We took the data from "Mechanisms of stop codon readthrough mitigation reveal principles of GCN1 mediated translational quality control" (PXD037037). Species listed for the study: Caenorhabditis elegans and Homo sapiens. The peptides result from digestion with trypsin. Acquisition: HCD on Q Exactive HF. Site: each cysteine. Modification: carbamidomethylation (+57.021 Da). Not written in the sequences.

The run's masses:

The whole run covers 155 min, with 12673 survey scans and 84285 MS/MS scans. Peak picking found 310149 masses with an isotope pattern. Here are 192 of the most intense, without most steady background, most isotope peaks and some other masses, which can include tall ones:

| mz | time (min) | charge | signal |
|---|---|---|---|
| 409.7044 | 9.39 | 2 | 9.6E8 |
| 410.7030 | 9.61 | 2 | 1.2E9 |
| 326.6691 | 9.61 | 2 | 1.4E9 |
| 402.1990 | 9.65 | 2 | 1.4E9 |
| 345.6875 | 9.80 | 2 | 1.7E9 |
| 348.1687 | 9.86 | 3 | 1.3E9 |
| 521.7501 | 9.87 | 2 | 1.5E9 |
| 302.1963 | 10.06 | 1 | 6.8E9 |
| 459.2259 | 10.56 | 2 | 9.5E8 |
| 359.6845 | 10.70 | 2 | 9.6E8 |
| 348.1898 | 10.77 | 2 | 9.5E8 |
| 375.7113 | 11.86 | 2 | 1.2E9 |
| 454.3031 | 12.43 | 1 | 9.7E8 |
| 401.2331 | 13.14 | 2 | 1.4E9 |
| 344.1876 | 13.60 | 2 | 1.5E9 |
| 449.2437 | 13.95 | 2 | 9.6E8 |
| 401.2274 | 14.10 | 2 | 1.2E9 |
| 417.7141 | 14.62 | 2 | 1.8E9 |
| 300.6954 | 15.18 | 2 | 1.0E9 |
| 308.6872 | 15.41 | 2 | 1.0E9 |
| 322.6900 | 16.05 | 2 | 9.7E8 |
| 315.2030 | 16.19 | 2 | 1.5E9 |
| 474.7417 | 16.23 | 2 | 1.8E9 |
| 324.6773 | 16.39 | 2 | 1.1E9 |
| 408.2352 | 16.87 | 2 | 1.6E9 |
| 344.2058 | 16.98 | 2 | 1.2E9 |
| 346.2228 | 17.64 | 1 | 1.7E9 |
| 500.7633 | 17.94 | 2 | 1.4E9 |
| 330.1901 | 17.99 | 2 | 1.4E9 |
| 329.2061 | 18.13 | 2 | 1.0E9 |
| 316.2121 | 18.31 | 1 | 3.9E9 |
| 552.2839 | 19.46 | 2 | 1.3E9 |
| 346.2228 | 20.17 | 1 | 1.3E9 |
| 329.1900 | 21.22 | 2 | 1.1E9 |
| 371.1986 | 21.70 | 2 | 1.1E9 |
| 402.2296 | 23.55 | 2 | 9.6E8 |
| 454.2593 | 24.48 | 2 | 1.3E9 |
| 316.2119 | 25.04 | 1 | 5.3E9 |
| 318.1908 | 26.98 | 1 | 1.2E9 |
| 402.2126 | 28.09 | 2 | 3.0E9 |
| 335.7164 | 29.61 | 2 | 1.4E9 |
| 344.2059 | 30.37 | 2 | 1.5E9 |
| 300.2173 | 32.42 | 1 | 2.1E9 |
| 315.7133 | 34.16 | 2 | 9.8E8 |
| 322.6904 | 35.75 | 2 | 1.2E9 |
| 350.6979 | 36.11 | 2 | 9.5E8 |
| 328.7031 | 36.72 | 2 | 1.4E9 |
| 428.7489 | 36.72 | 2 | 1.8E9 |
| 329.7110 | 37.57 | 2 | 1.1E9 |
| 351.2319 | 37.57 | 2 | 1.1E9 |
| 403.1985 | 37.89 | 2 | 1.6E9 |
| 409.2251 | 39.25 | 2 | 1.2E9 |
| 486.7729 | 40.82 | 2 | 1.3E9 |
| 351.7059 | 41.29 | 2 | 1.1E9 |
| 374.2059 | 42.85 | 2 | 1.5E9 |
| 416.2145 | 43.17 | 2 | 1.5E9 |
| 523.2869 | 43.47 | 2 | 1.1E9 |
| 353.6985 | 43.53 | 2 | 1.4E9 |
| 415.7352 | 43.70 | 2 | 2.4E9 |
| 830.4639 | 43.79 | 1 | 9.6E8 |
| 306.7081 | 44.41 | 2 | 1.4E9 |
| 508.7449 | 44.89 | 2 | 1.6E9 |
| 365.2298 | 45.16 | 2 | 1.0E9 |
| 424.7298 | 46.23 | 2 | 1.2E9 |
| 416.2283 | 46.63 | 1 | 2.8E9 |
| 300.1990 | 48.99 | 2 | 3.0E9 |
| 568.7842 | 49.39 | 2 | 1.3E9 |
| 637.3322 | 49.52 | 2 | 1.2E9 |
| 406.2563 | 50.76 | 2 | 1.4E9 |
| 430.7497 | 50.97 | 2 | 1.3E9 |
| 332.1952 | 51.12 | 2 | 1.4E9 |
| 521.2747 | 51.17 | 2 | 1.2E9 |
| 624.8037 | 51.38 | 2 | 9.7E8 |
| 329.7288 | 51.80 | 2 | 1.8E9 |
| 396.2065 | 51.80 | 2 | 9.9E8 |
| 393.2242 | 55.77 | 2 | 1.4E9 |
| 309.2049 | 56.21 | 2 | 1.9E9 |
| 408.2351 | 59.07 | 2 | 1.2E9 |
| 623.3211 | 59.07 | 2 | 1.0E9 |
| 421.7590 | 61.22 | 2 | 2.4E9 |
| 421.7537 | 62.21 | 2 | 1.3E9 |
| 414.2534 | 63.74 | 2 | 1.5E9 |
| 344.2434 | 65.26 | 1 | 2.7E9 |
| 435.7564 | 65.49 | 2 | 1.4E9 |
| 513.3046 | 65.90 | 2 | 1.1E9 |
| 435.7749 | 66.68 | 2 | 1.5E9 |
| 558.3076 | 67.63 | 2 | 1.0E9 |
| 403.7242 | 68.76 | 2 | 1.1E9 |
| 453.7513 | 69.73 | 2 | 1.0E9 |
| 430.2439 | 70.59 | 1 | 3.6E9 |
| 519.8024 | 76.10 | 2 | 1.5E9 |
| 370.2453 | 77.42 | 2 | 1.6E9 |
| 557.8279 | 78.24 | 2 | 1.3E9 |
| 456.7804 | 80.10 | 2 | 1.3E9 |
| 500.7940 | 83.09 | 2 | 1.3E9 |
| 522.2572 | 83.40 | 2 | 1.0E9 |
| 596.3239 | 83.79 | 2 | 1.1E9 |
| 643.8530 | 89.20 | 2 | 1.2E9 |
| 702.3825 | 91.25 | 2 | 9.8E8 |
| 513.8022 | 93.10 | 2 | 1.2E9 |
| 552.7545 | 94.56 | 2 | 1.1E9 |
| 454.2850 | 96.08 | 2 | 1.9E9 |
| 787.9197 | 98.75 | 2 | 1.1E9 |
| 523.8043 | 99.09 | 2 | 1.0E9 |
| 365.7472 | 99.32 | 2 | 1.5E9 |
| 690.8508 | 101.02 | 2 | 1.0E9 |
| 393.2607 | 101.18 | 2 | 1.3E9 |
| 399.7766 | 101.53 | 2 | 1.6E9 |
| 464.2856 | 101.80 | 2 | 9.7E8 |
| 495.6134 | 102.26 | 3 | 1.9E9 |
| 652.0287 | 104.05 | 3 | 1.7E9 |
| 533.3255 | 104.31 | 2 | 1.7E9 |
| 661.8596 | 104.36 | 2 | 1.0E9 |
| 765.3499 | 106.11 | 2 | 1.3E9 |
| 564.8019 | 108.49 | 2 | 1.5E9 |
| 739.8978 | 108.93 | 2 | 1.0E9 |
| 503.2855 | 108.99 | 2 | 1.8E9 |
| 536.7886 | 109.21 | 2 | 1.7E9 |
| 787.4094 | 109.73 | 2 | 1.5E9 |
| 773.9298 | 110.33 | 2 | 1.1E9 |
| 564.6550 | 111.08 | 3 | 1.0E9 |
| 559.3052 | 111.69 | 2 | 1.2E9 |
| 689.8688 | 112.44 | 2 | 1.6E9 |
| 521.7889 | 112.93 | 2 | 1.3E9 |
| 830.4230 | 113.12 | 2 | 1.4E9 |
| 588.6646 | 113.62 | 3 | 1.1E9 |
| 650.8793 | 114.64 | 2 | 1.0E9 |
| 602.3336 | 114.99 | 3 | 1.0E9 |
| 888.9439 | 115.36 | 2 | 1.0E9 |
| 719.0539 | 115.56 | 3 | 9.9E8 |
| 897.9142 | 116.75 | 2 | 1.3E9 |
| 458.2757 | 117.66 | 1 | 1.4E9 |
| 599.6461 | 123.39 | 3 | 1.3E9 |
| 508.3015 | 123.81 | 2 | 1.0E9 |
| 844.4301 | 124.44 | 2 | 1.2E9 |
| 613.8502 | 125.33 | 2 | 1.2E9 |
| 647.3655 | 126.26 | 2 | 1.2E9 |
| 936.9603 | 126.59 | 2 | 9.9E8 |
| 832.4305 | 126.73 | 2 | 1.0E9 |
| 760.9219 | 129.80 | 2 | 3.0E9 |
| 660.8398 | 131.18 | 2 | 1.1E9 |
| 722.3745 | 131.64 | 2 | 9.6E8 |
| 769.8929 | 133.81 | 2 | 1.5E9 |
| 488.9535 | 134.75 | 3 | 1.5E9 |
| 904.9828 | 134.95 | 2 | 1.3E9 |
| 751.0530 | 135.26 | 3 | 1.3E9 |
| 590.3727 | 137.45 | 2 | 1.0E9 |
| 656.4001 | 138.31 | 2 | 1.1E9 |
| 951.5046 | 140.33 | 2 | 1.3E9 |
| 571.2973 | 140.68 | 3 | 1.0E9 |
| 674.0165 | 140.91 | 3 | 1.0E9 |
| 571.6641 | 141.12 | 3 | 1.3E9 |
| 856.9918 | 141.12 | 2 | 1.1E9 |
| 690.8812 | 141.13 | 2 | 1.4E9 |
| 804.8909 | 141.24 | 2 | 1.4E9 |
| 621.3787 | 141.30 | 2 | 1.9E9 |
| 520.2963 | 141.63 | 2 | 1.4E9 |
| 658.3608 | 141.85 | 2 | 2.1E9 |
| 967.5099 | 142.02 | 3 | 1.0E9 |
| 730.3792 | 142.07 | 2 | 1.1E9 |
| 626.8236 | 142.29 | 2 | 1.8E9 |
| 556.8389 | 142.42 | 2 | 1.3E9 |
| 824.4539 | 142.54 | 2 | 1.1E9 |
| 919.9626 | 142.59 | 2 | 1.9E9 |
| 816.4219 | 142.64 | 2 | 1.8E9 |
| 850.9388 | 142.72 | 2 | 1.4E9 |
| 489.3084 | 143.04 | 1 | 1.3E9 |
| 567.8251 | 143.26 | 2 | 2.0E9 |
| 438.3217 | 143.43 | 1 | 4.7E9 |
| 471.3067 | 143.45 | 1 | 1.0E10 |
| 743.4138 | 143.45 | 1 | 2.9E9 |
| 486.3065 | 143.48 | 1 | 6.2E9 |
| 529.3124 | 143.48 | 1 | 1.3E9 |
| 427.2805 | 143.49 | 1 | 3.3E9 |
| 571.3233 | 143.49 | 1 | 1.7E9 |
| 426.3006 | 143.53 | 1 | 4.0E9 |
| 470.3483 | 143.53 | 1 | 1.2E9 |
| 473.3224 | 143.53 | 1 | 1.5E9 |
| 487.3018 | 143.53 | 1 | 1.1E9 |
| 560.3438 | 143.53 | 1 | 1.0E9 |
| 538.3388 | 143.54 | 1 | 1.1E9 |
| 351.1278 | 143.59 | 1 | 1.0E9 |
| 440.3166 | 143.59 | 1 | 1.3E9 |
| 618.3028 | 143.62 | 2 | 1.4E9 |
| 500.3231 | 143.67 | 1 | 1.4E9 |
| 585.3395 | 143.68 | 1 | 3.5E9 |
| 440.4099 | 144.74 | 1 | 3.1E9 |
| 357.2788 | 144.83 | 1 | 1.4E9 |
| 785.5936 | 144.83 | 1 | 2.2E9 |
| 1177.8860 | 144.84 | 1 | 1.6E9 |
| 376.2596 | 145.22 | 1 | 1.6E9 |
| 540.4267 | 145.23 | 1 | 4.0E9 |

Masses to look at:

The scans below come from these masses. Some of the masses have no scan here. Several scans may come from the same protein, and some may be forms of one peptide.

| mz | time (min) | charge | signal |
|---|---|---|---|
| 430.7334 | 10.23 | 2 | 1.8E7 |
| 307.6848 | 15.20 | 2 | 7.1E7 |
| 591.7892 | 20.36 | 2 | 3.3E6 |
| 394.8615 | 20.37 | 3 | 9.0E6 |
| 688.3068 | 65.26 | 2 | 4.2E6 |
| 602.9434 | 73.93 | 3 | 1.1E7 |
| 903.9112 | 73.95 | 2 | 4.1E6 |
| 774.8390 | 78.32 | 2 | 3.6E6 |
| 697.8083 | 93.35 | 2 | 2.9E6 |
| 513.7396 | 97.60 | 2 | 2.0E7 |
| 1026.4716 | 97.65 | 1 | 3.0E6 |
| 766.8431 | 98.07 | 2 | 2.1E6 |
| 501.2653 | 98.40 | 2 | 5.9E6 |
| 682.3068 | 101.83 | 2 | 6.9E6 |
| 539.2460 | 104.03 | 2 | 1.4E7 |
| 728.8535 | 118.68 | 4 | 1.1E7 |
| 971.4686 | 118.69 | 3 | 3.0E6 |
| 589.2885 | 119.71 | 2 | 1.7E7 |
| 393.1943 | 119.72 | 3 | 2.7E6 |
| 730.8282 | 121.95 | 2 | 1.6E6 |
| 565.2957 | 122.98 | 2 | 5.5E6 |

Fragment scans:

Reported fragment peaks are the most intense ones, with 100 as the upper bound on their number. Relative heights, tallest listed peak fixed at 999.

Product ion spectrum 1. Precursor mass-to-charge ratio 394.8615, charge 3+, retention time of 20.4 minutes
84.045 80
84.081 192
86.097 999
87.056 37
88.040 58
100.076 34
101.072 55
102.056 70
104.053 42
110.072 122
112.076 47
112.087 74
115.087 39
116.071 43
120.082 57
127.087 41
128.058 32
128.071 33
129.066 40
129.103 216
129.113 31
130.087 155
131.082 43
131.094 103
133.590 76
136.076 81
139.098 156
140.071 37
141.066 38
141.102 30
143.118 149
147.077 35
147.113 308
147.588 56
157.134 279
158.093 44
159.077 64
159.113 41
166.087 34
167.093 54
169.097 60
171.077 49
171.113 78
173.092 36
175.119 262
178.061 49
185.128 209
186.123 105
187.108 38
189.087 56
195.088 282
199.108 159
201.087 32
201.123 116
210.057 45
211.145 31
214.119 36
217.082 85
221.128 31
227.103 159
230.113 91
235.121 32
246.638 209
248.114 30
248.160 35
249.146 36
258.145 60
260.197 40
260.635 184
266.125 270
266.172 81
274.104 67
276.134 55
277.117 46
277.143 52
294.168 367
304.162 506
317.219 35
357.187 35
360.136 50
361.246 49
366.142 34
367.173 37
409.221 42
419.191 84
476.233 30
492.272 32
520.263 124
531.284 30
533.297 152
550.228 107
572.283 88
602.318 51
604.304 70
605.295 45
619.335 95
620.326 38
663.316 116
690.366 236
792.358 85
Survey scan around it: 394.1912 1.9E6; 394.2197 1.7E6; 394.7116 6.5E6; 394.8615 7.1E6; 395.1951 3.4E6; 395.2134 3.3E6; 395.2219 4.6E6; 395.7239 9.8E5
Annotation: [(84.05, "immonium E-H2O"), (86.10, "immonium L/I"), (88.04, "immonium D"), (102.06, "immonium E"), (104.05, "immonium M"), (110.07, "immonium H"), (112.09, "immonium R-NH3"), (129.11, "a1"), (147.59, "b2^2+"), (158.09, "y1-NH3"), (175.12, "y1"), (187.11, "b3-H2O^2+"), (260.64, "b4^2+"), (266.17, "a2"), (277.14, "b2-NH3"), (294.17, "b2"), (304.16, "y2"), (419.19, "y3"), (492.27, "a4"), (520.26, "b4"), (550.23, "y4"), (663.32, "y5"), (792.36, "y6")]
Leading candidate: RHPEIMDER, probability 99%
Source protein: NADH dehydrogenase [ubiquinone] 1 beta subcomplex subunit 10 (ndub-10, Q93831)

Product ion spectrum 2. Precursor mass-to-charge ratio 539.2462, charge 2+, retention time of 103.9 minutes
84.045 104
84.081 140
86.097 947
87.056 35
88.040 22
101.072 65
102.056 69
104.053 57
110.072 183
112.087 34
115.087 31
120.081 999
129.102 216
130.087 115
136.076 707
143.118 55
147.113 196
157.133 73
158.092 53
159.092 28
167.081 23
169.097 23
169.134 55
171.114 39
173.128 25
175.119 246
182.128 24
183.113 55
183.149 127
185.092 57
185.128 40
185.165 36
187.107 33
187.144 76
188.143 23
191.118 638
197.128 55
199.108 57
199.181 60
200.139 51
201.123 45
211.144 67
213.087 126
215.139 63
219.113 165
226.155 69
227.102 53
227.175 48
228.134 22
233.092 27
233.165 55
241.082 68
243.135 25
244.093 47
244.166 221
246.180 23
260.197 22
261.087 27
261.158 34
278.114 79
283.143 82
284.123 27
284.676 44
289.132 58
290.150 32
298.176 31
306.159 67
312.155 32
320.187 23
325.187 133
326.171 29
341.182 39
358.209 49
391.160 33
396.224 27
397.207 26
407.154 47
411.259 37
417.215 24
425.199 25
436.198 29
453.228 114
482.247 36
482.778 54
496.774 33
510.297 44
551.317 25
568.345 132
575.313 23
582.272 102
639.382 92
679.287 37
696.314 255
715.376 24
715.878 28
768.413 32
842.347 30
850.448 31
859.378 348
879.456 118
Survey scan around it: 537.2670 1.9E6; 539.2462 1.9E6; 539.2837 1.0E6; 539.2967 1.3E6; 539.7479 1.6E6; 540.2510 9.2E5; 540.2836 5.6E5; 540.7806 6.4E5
Annotation: [(84.05, "immonium E-H2O"), (87.06, "immonium N"), (102.06, "immonium E"), (104.05, "immonium M"), (112.09, "immonium R-NH3"), (120.08, "immonium F"), (136.08, "immonium Y"), (158.09, "y1-NH3"), (175.12, "y1"), (191.12, "a2"), (219.11, "b2"), (244.09, "internal-NE"), (278.11, "internal-YN"), (289.13, "y2-NH3"), (306.16, "y2"), (391.16, "internal-NEF"), (407.15, "internal-YNE"), (436.20, "y3-NH3"), (453.23, "y3"), (582.27, "y4"), (679.29, "y5-NH3"), (696.31, "y5"), (842.35, "y6-NH3"), (859.38, "y6")]
Leading candidate: AFYNEFMR, probability 99%
Source protein: Putative ATP synthase subunit f, mitochondrial (R53.4, Q22021)

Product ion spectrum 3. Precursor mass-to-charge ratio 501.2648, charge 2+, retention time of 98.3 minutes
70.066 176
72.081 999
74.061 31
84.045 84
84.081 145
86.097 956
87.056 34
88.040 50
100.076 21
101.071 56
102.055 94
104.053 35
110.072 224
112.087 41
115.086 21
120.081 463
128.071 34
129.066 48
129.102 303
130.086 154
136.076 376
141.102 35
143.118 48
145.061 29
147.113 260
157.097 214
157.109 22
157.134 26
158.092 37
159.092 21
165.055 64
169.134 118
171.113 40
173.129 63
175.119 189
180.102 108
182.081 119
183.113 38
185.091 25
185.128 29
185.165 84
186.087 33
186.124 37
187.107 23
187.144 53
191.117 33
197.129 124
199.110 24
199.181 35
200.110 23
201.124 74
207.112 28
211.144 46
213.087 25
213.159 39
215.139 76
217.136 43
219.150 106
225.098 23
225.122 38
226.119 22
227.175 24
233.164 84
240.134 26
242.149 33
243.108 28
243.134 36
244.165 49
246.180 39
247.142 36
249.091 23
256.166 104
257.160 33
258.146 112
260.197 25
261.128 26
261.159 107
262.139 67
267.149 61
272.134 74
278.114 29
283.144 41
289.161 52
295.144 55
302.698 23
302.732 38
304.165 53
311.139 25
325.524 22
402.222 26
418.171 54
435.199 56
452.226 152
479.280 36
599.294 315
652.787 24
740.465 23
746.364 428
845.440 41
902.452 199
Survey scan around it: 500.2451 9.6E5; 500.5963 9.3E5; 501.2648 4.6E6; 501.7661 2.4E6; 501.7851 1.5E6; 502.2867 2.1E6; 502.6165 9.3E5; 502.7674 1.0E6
Annotation: [(72.08, "immonium V"), (87.06, "immonium N"), (112.09, "immonium R-NH3"), (120.08, "immonium F"), (129.10, "a2"), (136.08, "immonium Y"), (157.10, "b2"), (157.11, "y1-H2O"), (158.09, "y1-NH3"), (175.12, "y1"), (219.15, "internal-VF-CO"), (247.14, "internal-VF"), (256.17, "b3"), (267.15, "internal-FF-CO"), (272.13, "y2-NH3"), (278.11, "internal-YN"), (283.14, "internal-FY-CO"), (289.16, "y2"), (295.14, "internal-FF"), (304.17, "internal-GVF"), (311.14, "internal-FY"), (435.20, "y3-NH3"), (452.23, "y3"), (599.29, "y4"), (746.36, "y5"), (845.44, "y6"), (902.45, "y7")]
Leading candidate: VGVFFYNR, probability 99%
Source protein: Putative ATP synthase subunit f, mitochondrial (R53.4, Q22021)

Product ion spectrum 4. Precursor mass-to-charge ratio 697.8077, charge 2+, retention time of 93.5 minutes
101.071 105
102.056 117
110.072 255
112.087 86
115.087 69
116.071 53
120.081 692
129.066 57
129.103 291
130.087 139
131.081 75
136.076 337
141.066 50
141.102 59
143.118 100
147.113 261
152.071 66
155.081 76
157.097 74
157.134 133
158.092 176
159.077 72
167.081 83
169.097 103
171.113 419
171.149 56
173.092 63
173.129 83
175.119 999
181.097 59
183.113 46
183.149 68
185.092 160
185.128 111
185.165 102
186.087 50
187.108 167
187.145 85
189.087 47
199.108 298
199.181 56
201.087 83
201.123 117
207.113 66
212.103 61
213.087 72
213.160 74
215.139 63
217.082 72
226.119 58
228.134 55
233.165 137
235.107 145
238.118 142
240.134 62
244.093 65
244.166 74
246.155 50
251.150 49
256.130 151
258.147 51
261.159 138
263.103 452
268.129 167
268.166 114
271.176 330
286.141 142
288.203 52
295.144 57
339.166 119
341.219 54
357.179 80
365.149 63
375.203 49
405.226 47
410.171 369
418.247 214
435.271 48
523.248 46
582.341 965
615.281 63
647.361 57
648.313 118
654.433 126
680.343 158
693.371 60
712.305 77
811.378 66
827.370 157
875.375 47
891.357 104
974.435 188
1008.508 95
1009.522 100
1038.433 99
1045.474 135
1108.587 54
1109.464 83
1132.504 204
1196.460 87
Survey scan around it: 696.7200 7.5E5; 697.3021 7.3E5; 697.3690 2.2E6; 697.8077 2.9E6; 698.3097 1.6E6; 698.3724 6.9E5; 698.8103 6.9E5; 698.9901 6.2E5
Annotation: [(102.06, "immonium E"), (112.09, "immonium R-NH3"), (120.08, "immonium F"), (136.08, "immonium Y"), (158.09, "y1-NH3"), (171.11, "a2"), (175.12, "y1"), (181.10, "b2-H2O"), (199.11, "b2"), (238.12, "internal-PSA-H2O"), (256.13, "internal-PSA"), (258.15, "a3"), (268.13, "b3-H2O"), (286.14, "b3"), (339.17, "b4-H2O"), (357.18, "b4"), (891.36, "y6"), (1038.43, "y7"), (1109.46, "y8")]
Leading candidate: TPSAFYNEFM(diox)R, probability 80%
Source protein: Putative ATP synthase subunit f, mitochondrial (R53.4, Q22021), if the peptide is right

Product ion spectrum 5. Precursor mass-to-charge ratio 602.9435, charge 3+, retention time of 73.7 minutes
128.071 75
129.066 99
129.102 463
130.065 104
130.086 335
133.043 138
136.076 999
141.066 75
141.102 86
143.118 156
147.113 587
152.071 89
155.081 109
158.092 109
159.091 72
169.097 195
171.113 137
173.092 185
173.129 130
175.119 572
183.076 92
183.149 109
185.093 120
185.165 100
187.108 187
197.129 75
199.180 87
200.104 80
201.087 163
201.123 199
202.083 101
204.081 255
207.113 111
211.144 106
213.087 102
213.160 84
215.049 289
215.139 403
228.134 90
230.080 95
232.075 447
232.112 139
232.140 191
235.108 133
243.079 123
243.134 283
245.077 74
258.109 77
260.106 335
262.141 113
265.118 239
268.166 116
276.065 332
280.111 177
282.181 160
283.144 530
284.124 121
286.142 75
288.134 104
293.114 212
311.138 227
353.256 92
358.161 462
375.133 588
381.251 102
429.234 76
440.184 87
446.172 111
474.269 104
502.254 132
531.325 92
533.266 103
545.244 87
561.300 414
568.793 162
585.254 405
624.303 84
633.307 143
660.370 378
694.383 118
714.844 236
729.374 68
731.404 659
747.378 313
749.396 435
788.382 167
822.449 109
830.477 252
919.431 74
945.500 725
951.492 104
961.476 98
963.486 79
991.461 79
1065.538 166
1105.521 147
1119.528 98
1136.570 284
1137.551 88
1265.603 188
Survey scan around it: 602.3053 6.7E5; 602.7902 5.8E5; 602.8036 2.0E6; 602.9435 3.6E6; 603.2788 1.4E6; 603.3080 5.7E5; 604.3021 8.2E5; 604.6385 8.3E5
Annotation: [(129.10, "y1-H2O"), (130.09, "y1-NH3"), (133.04, "immonium C(cam)"), (136.08, "immonium Y"), (147.11, "y1"), (204.08, "a2"), (232.08, "b2"), (262.14, "y2"), (440.18, "internal-FYE"), (531.33, "y4"), (533.27, "y8^2+"), (568.79, "y9^2+"), (624.30, "y10-H2O^2+"), (633.31, "y10^2+"), (694.38, "y5"), (714.84, "y11^2+"), (788.38, "y12^2+"), (822.45, "y6"), (951.49, "y7"), (1065.54, "y8"), (1119.53, "y9-NH3"), (1136.57, "y9"), (1265.60, "y10")]
Leading candidate: ACFYEANEQYRLDK, probability 99%
Source protein: NADH dehydrogenase [ubiquinone] 1 beta subcomplex subunit 10 (ndub-10, Q93831)

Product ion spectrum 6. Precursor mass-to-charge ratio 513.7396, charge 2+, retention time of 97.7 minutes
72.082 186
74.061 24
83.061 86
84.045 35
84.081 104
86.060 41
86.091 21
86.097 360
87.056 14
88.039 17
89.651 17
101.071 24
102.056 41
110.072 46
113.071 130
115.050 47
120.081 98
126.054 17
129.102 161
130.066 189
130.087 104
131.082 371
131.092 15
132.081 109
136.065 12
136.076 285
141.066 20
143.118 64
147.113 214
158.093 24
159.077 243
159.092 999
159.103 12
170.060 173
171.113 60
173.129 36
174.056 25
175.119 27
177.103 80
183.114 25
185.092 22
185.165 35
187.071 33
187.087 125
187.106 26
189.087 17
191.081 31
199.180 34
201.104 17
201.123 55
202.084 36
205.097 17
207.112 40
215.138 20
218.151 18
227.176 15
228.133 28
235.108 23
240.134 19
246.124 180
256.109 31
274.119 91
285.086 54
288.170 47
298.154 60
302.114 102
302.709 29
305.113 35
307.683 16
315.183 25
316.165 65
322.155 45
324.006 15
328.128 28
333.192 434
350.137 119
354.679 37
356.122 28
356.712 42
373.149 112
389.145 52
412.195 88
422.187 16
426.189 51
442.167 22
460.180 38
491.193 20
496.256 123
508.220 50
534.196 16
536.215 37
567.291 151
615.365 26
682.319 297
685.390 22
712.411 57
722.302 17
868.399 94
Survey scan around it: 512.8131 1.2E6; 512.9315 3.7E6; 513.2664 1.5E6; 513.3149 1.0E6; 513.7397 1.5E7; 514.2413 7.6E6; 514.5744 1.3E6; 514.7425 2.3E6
Annotation: [(84.08, "immonium K-NH3"), (88.04, "immonium D"), (129.10, "y1-H2O"), (130.09, "y1-NH3"), (131.08, "a2"), (131.09, "y1-NH3 isotope"), (136.08, "immonium Y"), (141.07, "b2-H2O"), (147.11, "y1"), (159.08, "b2"), (159.09, "immonium W"), (187.07, "internal-DA"), (207.11, "internal-AY-CO"), (235.11, "internal-AY"), (246.12, "internal-SW-CO"), (256.11, "internal-SW-H2O"), (274.12, "internal-SW"), (302.11, "internal-WD"), (315.18, "y2-H2O"), (316.17, "y2-NH3"), (333.19, "y2"), (350.14, "internal-DAY"), (373.15, "internal-WDA"), (389.15, "internal-SWD"), (426.19, "y6-NH3^2+"), (442.17, "b4-H2O"), (460.18, "b4"), (496.26, "y3"), (536.22, "internal-WDAY"), (567.29, "y4"), (682.32, "y5"), (868.40, "y6")]
Leading candidate: ASWDAYWK, probability 99%
Source protein: NADH dehydrogenase [ubiquinone] 1 beta subcomplex subunit 10 (ndub-10, Q93831)

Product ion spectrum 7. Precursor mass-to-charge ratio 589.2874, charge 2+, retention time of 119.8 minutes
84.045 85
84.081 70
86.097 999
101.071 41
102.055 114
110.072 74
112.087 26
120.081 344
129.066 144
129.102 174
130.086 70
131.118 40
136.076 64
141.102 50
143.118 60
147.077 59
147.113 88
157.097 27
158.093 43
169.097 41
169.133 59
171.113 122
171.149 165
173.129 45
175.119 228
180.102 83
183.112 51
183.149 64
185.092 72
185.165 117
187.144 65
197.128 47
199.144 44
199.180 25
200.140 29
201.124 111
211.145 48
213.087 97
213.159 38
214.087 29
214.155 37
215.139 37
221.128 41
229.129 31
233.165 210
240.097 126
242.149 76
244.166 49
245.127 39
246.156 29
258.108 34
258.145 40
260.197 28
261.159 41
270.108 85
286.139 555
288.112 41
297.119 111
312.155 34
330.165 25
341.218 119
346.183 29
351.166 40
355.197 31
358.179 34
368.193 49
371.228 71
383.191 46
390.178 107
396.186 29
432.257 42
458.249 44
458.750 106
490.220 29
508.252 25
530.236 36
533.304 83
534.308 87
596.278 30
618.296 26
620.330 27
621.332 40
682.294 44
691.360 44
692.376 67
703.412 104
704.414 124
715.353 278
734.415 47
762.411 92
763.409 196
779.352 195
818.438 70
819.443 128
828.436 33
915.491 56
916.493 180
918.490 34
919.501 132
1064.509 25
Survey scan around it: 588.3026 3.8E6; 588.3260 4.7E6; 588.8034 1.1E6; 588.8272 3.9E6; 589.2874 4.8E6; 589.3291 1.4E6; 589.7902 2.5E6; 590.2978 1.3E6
Annotation: [(86.10, "immonium L/I"), (112.09, "immonium R-NH3"), (143.12, "a2"), (158.09, "y1-NH3"), (171.11, "b2"), (175.12, "y1"), (229.13, "y2-NH3"), (246.16, "y2"), (258.15, "a3"), (286.14, "b3"), (358.18, "y6-CH4SO^2+"), (383.19, "internal-GDLP"), (390.18, "y6^2+"), (618.30, "y5-CH4SO"), (682.29, "y5"), (715.35, "y6-CH4SO"), (779.35, "y6"), (828.44, "y7-CH4SO")]
Leading candidate: LGDLPAW(diox)M(ox)AR, probability 85%
Source protein: Putative ATP synthase subunit f, mitochondrial (R53.4, Q22021)

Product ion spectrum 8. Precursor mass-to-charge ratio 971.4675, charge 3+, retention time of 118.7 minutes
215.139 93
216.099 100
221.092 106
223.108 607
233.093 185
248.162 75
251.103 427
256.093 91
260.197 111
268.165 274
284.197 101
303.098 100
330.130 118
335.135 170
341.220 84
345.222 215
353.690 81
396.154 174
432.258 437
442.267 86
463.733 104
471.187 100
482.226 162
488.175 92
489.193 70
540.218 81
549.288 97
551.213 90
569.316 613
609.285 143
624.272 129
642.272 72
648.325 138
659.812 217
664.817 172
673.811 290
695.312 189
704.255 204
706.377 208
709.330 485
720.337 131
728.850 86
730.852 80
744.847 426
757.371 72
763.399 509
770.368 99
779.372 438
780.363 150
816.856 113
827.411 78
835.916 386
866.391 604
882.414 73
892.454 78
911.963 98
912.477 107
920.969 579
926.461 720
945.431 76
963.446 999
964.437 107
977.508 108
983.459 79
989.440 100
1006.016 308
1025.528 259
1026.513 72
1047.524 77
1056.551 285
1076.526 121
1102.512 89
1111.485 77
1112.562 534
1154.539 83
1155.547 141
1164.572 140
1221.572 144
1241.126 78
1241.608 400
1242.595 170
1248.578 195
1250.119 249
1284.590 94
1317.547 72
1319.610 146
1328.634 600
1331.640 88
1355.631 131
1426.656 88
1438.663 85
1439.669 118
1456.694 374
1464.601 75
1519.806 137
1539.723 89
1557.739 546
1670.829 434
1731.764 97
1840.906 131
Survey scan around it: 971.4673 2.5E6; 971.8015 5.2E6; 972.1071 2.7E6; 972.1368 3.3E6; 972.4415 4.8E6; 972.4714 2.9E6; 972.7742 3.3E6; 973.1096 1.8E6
Annotation: [(215.14, "internal-LT"), (216.10, "internal-NT"), (221.09, "internal-YG"), (223.11, "a2"), (233.09, "b2-H2O"), (251.10, "b2"), (284.20, "internal-LGI"), (335.14, "internal-YGN"), (341.22, "internal-GLGI"), (345.22, "y3"), (353.69, "y6^2+"), (396.15, "b3-H2O"), (432.26, "y4"), (463.73, "y8^2+"), (471.19, "b4"), (569.32, "y5"), (664.82, "y12^2+"), (706.38, "y6"), (720.34, "y13-NH3^2+"), (728.85, "y13^2+"), (763.40, "y7"), (770.37, "y14-H2O^2+"), (779.37, "y14^2+"), (827.41, "y15-NH3^2+"), (835.92, "y15^2+"), (892.45, "y16^2+"), (911.96, "y17-H2O^2+"), (920.97, "y17^2+"), (926.46, "y8"), (977.51, "y18^2+"), (1006.02, "y19^2+"), (1025.53, "y9"), (1047.52, "y20-H2O^2+"), (1056.55, "y20^2+"), (1111.49, "b11-H2O"), (1112.56, "y10"), (1164.57, "y22^2+"), (1241.13, "y24-H2O^2+"), (1241.61, "y11"), (1250.12, "y24^2+"), (1284.59, "b24^2+"), (1328.63, "y12"), (1331.64, "y25^2+"), (1355.63, "b13"), (1438.66, "b14-H2O"), (1439.67, "b14-NH3"), (1456.69, "b14"), (1539.72, "y14-H2O"), (1557.74, "y14"), (1670.83, "y15"), (1840.91, "y17")]
Leading candidate: YSYGNTDTGLGILTQSESVYGHHSGIR, probability 99%
Source protein: Uncharacterized protein (C18B2.3, Q18074)

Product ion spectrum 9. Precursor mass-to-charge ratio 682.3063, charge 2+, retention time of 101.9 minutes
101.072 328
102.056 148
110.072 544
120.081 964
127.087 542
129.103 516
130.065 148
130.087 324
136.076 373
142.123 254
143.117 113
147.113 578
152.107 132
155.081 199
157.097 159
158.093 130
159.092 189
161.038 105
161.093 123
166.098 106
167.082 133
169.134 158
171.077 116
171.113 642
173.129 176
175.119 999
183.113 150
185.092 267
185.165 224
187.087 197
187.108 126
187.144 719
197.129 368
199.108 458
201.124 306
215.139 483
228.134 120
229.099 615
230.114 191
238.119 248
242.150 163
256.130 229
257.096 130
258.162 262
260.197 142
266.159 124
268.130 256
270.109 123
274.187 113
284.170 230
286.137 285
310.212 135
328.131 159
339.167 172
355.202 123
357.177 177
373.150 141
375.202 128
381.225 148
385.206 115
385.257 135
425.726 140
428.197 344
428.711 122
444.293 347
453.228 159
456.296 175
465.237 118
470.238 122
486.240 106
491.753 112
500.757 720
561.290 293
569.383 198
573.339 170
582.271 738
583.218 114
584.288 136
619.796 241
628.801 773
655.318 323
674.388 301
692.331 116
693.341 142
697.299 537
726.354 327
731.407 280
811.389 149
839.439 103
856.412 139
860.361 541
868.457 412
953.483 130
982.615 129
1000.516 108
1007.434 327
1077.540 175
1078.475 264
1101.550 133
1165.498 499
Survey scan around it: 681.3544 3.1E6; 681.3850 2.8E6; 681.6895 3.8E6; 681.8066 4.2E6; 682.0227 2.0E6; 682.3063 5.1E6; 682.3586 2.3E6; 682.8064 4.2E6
Compared with scan 2, the neutral mass is about 286.12 Da heavier. Recurring here: that scan's y1, y3 and y4.
Annotation: [(102.06, "immonium E"), (120.08, "immonium F"), (136.08, "immonium Y"), (158.09, "y1-NH3"), (171.11, "a2"), (175.12, "y1"), (199.11, "b2"), (238.12, "internal-PSA-H2O"), (256.13, "internal-PSA"), (268.13, "b3-H2O"), (286.14, "b3"), (339.17, "b4-H2O"), (357.18, "b4"), (453.23, "y3"), (486.24, "b5-H2O"), (582.27, "y4"), (697.30, "y5"), (860.36, "y6"), (1007.43, "y7"), (1078.48, "y8"), (1165.50, "y9")]
Leading candidate: TPSAFYN(deam)EFMR, probability 99%
Source protein: Putative ATP synthase subunit f, mitochondrial (R53.4, Q22021)

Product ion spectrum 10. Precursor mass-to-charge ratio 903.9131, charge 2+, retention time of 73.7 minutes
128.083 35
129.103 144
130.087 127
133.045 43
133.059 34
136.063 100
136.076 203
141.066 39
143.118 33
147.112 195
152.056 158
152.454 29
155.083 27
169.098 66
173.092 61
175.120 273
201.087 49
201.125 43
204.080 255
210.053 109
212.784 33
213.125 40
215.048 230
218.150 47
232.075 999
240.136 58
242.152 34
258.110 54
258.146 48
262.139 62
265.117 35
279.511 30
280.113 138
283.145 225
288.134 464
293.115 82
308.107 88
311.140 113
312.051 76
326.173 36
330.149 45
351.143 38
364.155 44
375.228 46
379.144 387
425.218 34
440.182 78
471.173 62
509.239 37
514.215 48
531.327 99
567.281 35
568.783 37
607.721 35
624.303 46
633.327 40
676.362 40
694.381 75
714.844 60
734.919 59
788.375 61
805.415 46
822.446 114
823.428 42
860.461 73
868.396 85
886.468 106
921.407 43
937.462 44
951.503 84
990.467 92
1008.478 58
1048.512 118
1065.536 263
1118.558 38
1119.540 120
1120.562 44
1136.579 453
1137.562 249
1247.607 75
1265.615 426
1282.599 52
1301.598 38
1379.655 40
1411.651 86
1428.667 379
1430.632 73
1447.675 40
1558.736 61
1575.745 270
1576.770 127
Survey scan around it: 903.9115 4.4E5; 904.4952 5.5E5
Same neutral mass as scan 5, at another charge and at about the same time. Recurring here: scan 5's y6, y7, y8, y9, y9^2+, y10, y11^2+ and y12^2+.
Annotation: [(129.10, "y1-H2O"), (130.09, "y1-NH3"), (136.08, "immonium Y"), (147.11, "y1"), (173.09, "internal-EA-CO"), (201.09, "internal-EA"), (204.08, "a2"), (232.08, "b2"), (258.11, "internal-EQ"), (262.14, "y2"), (265.12, "internal-YE-CO"), (280.11, "internal-CF-CO"), (283.15, "internal-FY-CO"), (293.12, "internal-YE"), (308.11, "internal-CF"), (311.14, "internal-FY"), (351.14, "a3"), (375.23, "y3"), (379.14, "b3"), (440.18, "internal-FYE"), (471.17, "internal-CFY"), (531.33, "y4"), (568.78, "y9^2+"), (624.30, "y10-H2O^2+"), (694.38, "y5"), (714.84, "y11^2+"), (788.38, "y12^2+"), (805.42, "y6-NH3"), (822.45, "y6"), (868.40, "y13^2+"), (951.50, "y7"), (1048.51, "y8-NH3"), (1065.54, "y8"), (1118.56, "y9-H2O"), (1119.54, "y9-NH3"), (1136.58, "y9"), (1247.61, "y10-H2O"), (1265.62, "y10"), (1411.65, "y11-NH3"), (1428.67, "y11"), (1558.74, "y12-NH3"), (1575.75, "y12")]
Leading candidate: ACFYEANEQYRLDK, probability 99%
Source protein: NADH dehydrogenase [ubiquinone] 1 beta subcomplex subunit 10 (ndub-10, Q93831)

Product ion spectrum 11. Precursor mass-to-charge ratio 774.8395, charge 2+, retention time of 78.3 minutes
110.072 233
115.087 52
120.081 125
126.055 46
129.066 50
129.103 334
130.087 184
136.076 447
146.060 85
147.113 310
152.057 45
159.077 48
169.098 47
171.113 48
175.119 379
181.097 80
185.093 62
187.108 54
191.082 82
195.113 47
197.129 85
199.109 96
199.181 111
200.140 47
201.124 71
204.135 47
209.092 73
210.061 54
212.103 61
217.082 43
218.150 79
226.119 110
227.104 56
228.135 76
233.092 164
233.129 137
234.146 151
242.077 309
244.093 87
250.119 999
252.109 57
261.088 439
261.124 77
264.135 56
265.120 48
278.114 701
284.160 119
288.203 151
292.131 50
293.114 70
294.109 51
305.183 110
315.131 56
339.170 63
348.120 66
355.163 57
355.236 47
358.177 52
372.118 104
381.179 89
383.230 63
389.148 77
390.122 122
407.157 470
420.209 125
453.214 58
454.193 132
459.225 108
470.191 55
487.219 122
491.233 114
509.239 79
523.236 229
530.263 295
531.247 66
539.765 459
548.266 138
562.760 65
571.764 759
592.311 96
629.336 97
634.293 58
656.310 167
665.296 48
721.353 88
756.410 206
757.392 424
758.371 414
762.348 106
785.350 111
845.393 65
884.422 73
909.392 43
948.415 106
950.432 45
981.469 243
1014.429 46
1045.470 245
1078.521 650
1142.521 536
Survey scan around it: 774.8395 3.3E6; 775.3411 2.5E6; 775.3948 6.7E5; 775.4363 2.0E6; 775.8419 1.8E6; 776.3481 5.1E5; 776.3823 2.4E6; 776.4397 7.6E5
Annotation: [(120.08, "immonium F"), (129.10, "y1-H2O"), (130.09, "y1-NH3"), (136.08, "immonium Y"), (147.11, "y1"), (195.11, "internal-PP"), (199.11, "internal-EP-CO"), (209.09, "internal-EP-H2O"), (227.10, "internal-EP"), (233.13, "internal-PY-CO"), (234.15, "y2"), (250.12, "a2"), (261.09, "b2-NH3"), (261.12, "internal-PY"), (265.12, "internal-YE-CO"), (278.11, "b2"), (293.11, "internal-YE"), (358.18, "internal-PPY"), (381.18, "y3"), (389.15, "b3-H2O"), (407.16, "b3"), (487.22, "internal-YEPP"), (491.23, "y4-H2O"), (509.24, "y4"), (523.24, "y8^2+"), (539.77, "y9-CH4SO^2+"), (562.76, "y9-H2O^2+"), (571.76, "y9^2+"), (592.31, "y5-CH4SO"), (634.29, "internal-PPYEF"), (656.31, "y5"), (665.30, "internal-PYEFQ"), (721.35, "y6-CH4SO"), (762.35, "internal-PPYEFQ"), (785.35, "y6"), (884.42, "y7-CH4SO"), (948.42, "y7"), (981.47, "y8-CH4SO"), (1045.47, "y8"), (1078.52, "y9-CH4SO"), (1142.52, "y9")]
Leading candidate: NYEPPYEFQM(ox)SK, probability 99%
Source protein: NADH dehydrogenase [ubiquinone] 1 beta subcomplex subunit 10 (ndub-10, Q93831)

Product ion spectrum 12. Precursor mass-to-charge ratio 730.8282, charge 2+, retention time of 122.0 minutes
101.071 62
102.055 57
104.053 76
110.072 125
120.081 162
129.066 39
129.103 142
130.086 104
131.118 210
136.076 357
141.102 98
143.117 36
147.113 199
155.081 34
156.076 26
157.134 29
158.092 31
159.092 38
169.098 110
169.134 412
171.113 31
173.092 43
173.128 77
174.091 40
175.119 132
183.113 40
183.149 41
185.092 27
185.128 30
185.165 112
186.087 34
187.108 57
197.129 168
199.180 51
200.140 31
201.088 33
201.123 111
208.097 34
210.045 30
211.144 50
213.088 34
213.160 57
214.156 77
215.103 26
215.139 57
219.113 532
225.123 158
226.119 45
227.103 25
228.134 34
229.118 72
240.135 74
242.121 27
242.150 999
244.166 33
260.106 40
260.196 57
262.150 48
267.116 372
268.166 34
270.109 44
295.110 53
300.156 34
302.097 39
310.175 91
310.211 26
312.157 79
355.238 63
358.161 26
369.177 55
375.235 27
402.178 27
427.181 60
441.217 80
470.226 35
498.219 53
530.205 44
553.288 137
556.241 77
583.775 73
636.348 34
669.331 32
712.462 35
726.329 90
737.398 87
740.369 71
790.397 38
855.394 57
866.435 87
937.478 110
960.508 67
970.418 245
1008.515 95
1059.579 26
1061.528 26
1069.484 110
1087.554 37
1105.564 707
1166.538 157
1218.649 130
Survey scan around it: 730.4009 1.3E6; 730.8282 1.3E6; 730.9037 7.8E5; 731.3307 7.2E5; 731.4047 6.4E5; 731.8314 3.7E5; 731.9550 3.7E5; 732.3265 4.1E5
Annotation: [(104.05, "immonium M"), (129.10, "y1-H2O"), (130.09, "y1-NH3"), (136.08, "immonium Y"), (147.11, "y1"), (267.12, "a2"), (295.11, "b2"), (300.16, "internal-DAL"), (302.10, "internal-DDA"), (310.18, "y2"), (312.16, "internal-PVD"), (427.18, "internal-PVDD"), (441.22, "y3"), (498.22, "internal-PVDDA"), (556.24, "y4"), (583.78, "y10^2+"), (669.33, "y5"), (740.37, "y6"), (855.39, "y7"), (970.42, "y8"), (1069.48, "y9"), (1166.54, "y10")]
Leading candidate: YMPVDDALDMYK, probability 99%
Source protein: Uncharacterized protein (C18B2.3, Q18074)

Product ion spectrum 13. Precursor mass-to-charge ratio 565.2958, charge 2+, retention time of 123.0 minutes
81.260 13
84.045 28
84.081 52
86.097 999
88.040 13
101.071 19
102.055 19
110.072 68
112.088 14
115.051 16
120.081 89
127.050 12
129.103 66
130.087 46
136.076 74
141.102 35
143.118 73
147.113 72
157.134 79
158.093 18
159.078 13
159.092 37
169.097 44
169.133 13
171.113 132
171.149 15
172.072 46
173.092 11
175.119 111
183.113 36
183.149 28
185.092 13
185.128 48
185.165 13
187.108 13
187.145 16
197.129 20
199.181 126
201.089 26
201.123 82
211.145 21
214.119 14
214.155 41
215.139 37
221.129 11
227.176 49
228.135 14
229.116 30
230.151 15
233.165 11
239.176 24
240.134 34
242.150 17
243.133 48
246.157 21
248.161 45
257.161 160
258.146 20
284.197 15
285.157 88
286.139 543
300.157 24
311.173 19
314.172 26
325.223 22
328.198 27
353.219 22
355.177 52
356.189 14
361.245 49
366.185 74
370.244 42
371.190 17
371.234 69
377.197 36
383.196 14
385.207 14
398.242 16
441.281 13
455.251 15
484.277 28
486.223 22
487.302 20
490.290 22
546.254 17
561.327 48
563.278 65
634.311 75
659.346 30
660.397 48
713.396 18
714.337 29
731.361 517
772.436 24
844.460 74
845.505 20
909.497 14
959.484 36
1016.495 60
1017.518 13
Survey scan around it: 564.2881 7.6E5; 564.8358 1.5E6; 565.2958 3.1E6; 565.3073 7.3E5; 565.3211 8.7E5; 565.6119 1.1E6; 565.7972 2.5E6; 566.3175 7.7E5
Compared with scan 7, the neutral mass is about 47.98 Da lighter. The peaks in common include that scan's b2, b3, y1 and y2. Shifted by that mass, divided by the ion's charge: scan 7's y5 to 634.31, y6 to 731.36, y6^2+ to 366.19.
Annotation: [(86.10, "immonium L/I"), (88.04, "immonium D"), (112.09, "immonium R-NH3"), (141.10, "internal-PA-CO"), (143.12, "a2"), (158.09, "y1-NH3"), (159.09, "immonium W"), (169.10, "internal-PA"), (171.11, "b2"), (175.12, "y1"), (183.15, "internal-LP-CO"), (201.12, "internal-DL-CO"), (211.15, "internal-LP"), (229.12, "internal-DL"), (246.16, "y2"), (258.15, "a3"), (286.14, "b3"), (355.18, "internal-PAW"), (366.19, "y6^2+"), (377.20, "y3"), (383.20, "internal-GDLP"), (546.25, "y4-NH3"), (563.28, "y4"), (634.31, "y5"), (714.34, "y6-NH3"), (731.36, "y6"), (844.46, "y7"), (959.48, "y8"), (1016.50, "y9")]
Leading candidate: LGDLPAWMAR, probability 99%
Source protein: Putative ATP synthase subunit f, mitochondrial (R53.4, Q22021)

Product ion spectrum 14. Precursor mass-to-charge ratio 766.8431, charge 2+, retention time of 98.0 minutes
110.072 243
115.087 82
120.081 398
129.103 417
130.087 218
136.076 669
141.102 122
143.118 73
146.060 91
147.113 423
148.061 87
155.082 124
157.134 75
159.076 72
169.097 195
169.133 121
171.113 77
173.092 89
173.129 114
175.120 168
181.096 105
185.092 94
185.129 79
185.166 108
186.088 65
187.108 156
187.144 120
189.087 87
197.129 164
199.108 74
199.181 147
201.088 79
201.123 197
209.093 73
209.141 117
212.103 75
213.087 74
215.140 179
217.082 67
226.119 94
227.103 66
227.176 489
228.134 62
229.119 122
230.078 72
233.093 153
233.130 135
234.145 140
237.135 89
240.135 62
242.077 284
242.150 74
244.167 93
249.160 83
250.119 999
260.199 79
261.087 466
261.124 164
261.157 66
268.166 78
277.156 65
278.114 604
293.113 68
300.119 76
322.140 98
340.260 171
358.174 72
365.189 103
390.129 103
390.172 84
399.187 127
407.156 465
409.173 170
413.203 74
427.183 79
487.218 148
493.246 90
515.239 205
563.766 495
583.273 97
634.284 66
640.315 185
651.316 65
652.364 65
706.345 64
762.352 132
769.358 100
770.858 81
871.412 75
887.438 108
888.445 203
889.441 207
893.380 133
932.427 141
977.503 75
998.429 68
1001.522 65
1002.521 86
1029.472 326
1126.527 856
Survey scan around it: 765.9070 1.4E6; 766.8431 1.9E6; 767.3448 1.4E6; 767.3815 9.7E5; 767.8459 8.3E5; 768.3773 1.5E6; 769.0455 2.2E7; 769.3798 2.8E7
Relative to scan 11, this peptide measures about 15.99 Da lighter. Recurring here: that scan's b2, b3, y1 and y2. Shifted by that mass: that scan's y3 to 365.19, y4 to 493.25, y5 to 640.32, y6 to 769.36, y7 to 932.43.
Annotation: [(120.08, "immonium F"), (129.10, "y1-H2O"), (130.09, "y1-NH3"), (136.08, "immonium Y"), (147.11, "y1"), (199.11, "internal-EP-CO"), (209.09, "internal-EP-H2O"), (227.10, "internal-EP"), (233.13, "internal-PY-CO"), (234.15, "y2"), (250.12, "a2"), (261.09, "b2-NH3"), (261.12, "internal-PY"), (278.11, "b2"), (293.11, "internal-YE"), (358.17, "internal-PPY"), (365.19, "y3"), (390.13, "b3-NH3"), (407.16, "b3"), (487.22, "internal-YEPP"), (493.25, "y4"), (515.24, "y8^2+"), (563.77, "y9^2+"), (634.28, "internal-PPYEF"), (640.32, "y5"), (762.35, "internal-PPYEFQ"), (769.36, "y6"), (893.38, "b7"), (932.43, "y7"), (1029.47, "y8"), (1126.53, "y9")]
Leading candidate: NYEPPYEFQMSK, probability 99%
Source protein: NADH dehydrogenase [ubiquinone] 1 beta subcomplex subunit 10 (ndub-10, Q93831)

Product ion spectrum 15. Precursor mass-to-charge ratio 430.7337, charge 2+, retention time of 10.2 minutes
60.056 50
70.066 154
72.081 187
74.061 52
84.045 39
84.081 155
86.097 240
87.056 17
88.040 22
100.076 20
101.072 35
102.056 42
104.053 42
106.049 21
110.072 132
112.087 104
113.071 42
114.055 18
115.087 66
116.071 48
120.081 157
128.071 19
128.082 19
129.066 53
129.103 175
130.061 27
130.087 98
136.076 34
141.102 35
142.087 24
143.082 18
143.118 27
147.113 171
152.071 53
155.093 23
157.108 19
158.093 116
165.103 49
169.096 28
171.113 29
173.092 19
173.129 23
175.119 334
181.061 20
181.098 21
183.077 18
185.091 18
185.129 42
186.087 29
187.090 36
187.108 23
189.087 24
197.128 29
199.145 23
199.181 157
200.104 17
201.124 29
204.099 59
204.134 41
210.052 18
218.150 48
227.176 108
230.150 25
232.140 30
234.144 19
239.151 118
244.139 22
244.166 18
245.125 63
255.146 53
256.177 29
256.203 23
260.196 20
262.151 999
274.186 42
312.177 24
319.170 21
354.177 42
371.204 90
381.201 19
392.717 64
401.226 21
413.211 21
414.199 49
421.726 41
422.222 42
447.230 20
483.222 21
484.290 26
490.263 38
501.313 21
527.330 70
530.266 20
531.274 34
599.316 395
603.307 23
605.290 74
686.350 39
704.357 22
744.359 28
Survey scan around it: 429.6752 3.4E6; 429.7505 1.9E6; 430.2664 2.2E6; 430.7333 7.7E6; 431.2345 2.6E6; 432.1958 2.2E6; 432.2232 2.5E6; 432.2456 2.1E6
Annotation: [(72.08, "immonium V"), (86.10, "immonium L/I"), (88.04, "immonium D"), (112.09, "immonium R-NH3"), (157.11, "y1-H2O"), (158.09, "y1-NH3"), (175.12, "y1"), (239.15, "b2-NH3"), (244.14, "y2-H2O"), (245.13, "y2-NH3"), (256.18, "b2"), (262.15, "y2"), (354.18, "b3-NH3"), (371.20, "b3"), (381.20, "y6^2+"), (421.73, "parent-H2O^2+"), (422.22, "parent-NH3^2+"), (484.29, "b4"), (490.26, "y4"), (599.32, "b5"), (605.29, "y5"), (686.35, "b6"), (744.36, "y6-NH3")]
Leading candidate: VRDIDSR, probability 99%
Source protein: NADH dehydrogenase [ubiquinone] 1 beta subcomplex subunit 10 (ndub-10, Q93831)

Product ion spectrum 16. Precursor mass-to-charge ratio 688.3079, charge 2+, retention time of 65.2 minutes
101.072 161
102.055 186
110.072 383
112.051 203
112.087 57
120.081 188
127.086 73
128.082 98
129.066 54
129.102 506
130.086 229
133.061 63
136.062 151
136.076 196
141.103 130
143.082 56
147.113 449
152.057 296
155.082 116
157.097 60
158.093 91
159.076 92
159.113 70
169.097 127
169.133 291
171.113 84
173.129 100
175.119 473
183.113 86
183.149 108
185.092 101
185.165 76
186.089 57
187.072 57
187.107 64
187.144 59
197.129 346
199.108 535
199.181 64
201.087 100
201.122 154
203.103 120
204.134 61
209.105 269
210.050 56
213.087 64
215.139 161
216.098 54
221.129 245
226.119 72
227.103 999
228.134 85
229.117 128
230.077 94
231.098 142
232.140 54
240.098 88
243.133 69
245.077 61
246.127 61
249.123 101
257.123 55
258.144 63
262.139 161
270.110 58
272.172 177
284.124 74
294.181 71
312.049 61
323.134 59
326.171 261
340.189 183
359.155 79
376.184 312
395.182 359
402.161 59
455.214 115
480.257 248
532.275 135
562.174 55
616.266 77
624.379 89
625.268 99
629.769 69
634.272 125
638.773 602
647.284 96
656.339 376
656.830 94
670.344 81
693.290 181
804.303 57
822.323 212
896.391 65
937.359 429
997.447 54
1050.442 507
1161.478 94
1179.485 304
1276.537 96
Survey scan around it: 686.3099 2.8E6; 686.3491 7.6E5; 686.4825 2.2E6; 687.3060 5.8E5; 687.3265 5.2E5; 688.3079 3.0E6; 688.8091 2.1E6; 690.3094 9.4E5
Annotation: [(102.06, "immonium E"), (129.10, "y1-H2O"), (130.09, "y1-NH3"), (147.11, "y1"), (169.13, "a2"), (197.13, "b2"), (262.14, "y2"), (326.17, "b3"), (340.19, "internal-PEI"), (359.16, "y3-H2O"), (455.21, "internal-PEID"), (629.77, "y11-H2O^2+"), (638.77, "y11^2+"), (693.29, "y6"), (822.32, "y7"), (937.36, "y8"), (1050.44, "y9"), (1161.48, "y10-H2O"), (1179.49, "y10"), (1276.54, "y11")]
Leading candidate: VPEIDECGVN(deam)DK, probability 25%
Source protein: NADH dehydrogenase [ubiquinone] 1 beta subcomplex subunit 10 (ndub-10, Q93831), if the peptide is right

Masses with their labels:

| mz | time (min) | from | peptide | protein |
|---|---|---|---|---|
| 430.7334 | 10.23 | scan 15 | VRDIDSR | ndub-10 |
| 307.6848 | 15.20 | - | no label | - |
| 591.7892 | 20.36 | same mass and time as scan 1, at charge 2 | RHPEIMDER | ndub-10 |
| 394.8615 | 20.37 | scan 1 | RHPEIMDER | ndub-10 |
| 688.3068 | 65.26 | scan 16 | VPEIDECGVN(deam)DK (only a guess) | ndub-10, if the peptide is right |
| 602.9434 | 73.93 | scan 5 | ACFYEANEQYRLDK | ndub-10 |
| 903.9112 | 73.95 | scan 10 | ACFYEANEQYRLDK | ndub-10 |
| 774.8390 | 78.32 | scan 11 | NYEPPYEFQM(ox)SK | ndub-10 |
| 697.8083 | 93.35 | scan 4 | TPSAFYNEFM(diox)R (uncertain) | R53.4, if the peptide is right |
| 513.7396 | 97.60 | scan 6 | ASWDAYWK | ndub-10 |
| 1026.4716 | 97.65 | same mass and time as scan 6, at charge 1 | ASWDAYWK | ndub-10 |
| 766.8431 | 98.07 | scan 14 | NYEPPYEFQMSK | ndub-10 |
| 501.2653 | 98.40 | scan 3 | VGVFFYNR | R53.4 |
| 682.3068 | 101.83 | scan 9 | TPSAFYN(deam)EFMR | R53.4 |
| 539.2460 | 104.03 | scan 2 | AFYNEFMR | R53.4 |
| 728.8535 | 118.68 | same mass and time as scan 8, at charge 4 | YSYGNTDTGLGILTQSESVYGHHSGIR | C18B2.3 |
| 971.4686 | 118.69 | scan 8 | YSYGNTDTGLGILTQSESVYGHHSGIR | C18B2.3 |
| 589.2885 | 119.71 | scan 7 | LGDLPAW(diox)M(ox)AR | R53.4 |
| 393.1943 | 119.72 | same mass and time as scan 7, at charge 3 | LGDLPAW(diox)M(ox)AR | R53.4 |
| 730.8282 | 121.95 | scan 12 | YMPVDDALDMYK | C18B2.3 |
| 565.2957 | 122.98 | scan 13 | LGDLPAWMAR | R53.4 |

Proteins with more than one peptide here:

- Scans 1, 5, 6, 10, 11, 14 and 15: 5 peptides of NADH dehydrogenase [ubiquinone] 1 beta subcomplex subunit 10 (ndub-10, Q93831). These scans cover residues 15-29, 87-100, 171-179 and 211-222 of its 260 residues. Scan 16 may belong here too.
- Scans 2, 3, 7, 9 and 13: 4 peptides of Putative ATP synthase subunit f, mitochondrial (R53.4, Q22021). These scans cover residues 32-39, 79-88 and 92-102 of its 153 residues. Scan 4 may belong here too.
- Scans 8 and 12: 2 peptides of Uncharacterized protein (C18B2.3, Q18074). These scans cover residues 105-131 and 173-184 of its 236 residues.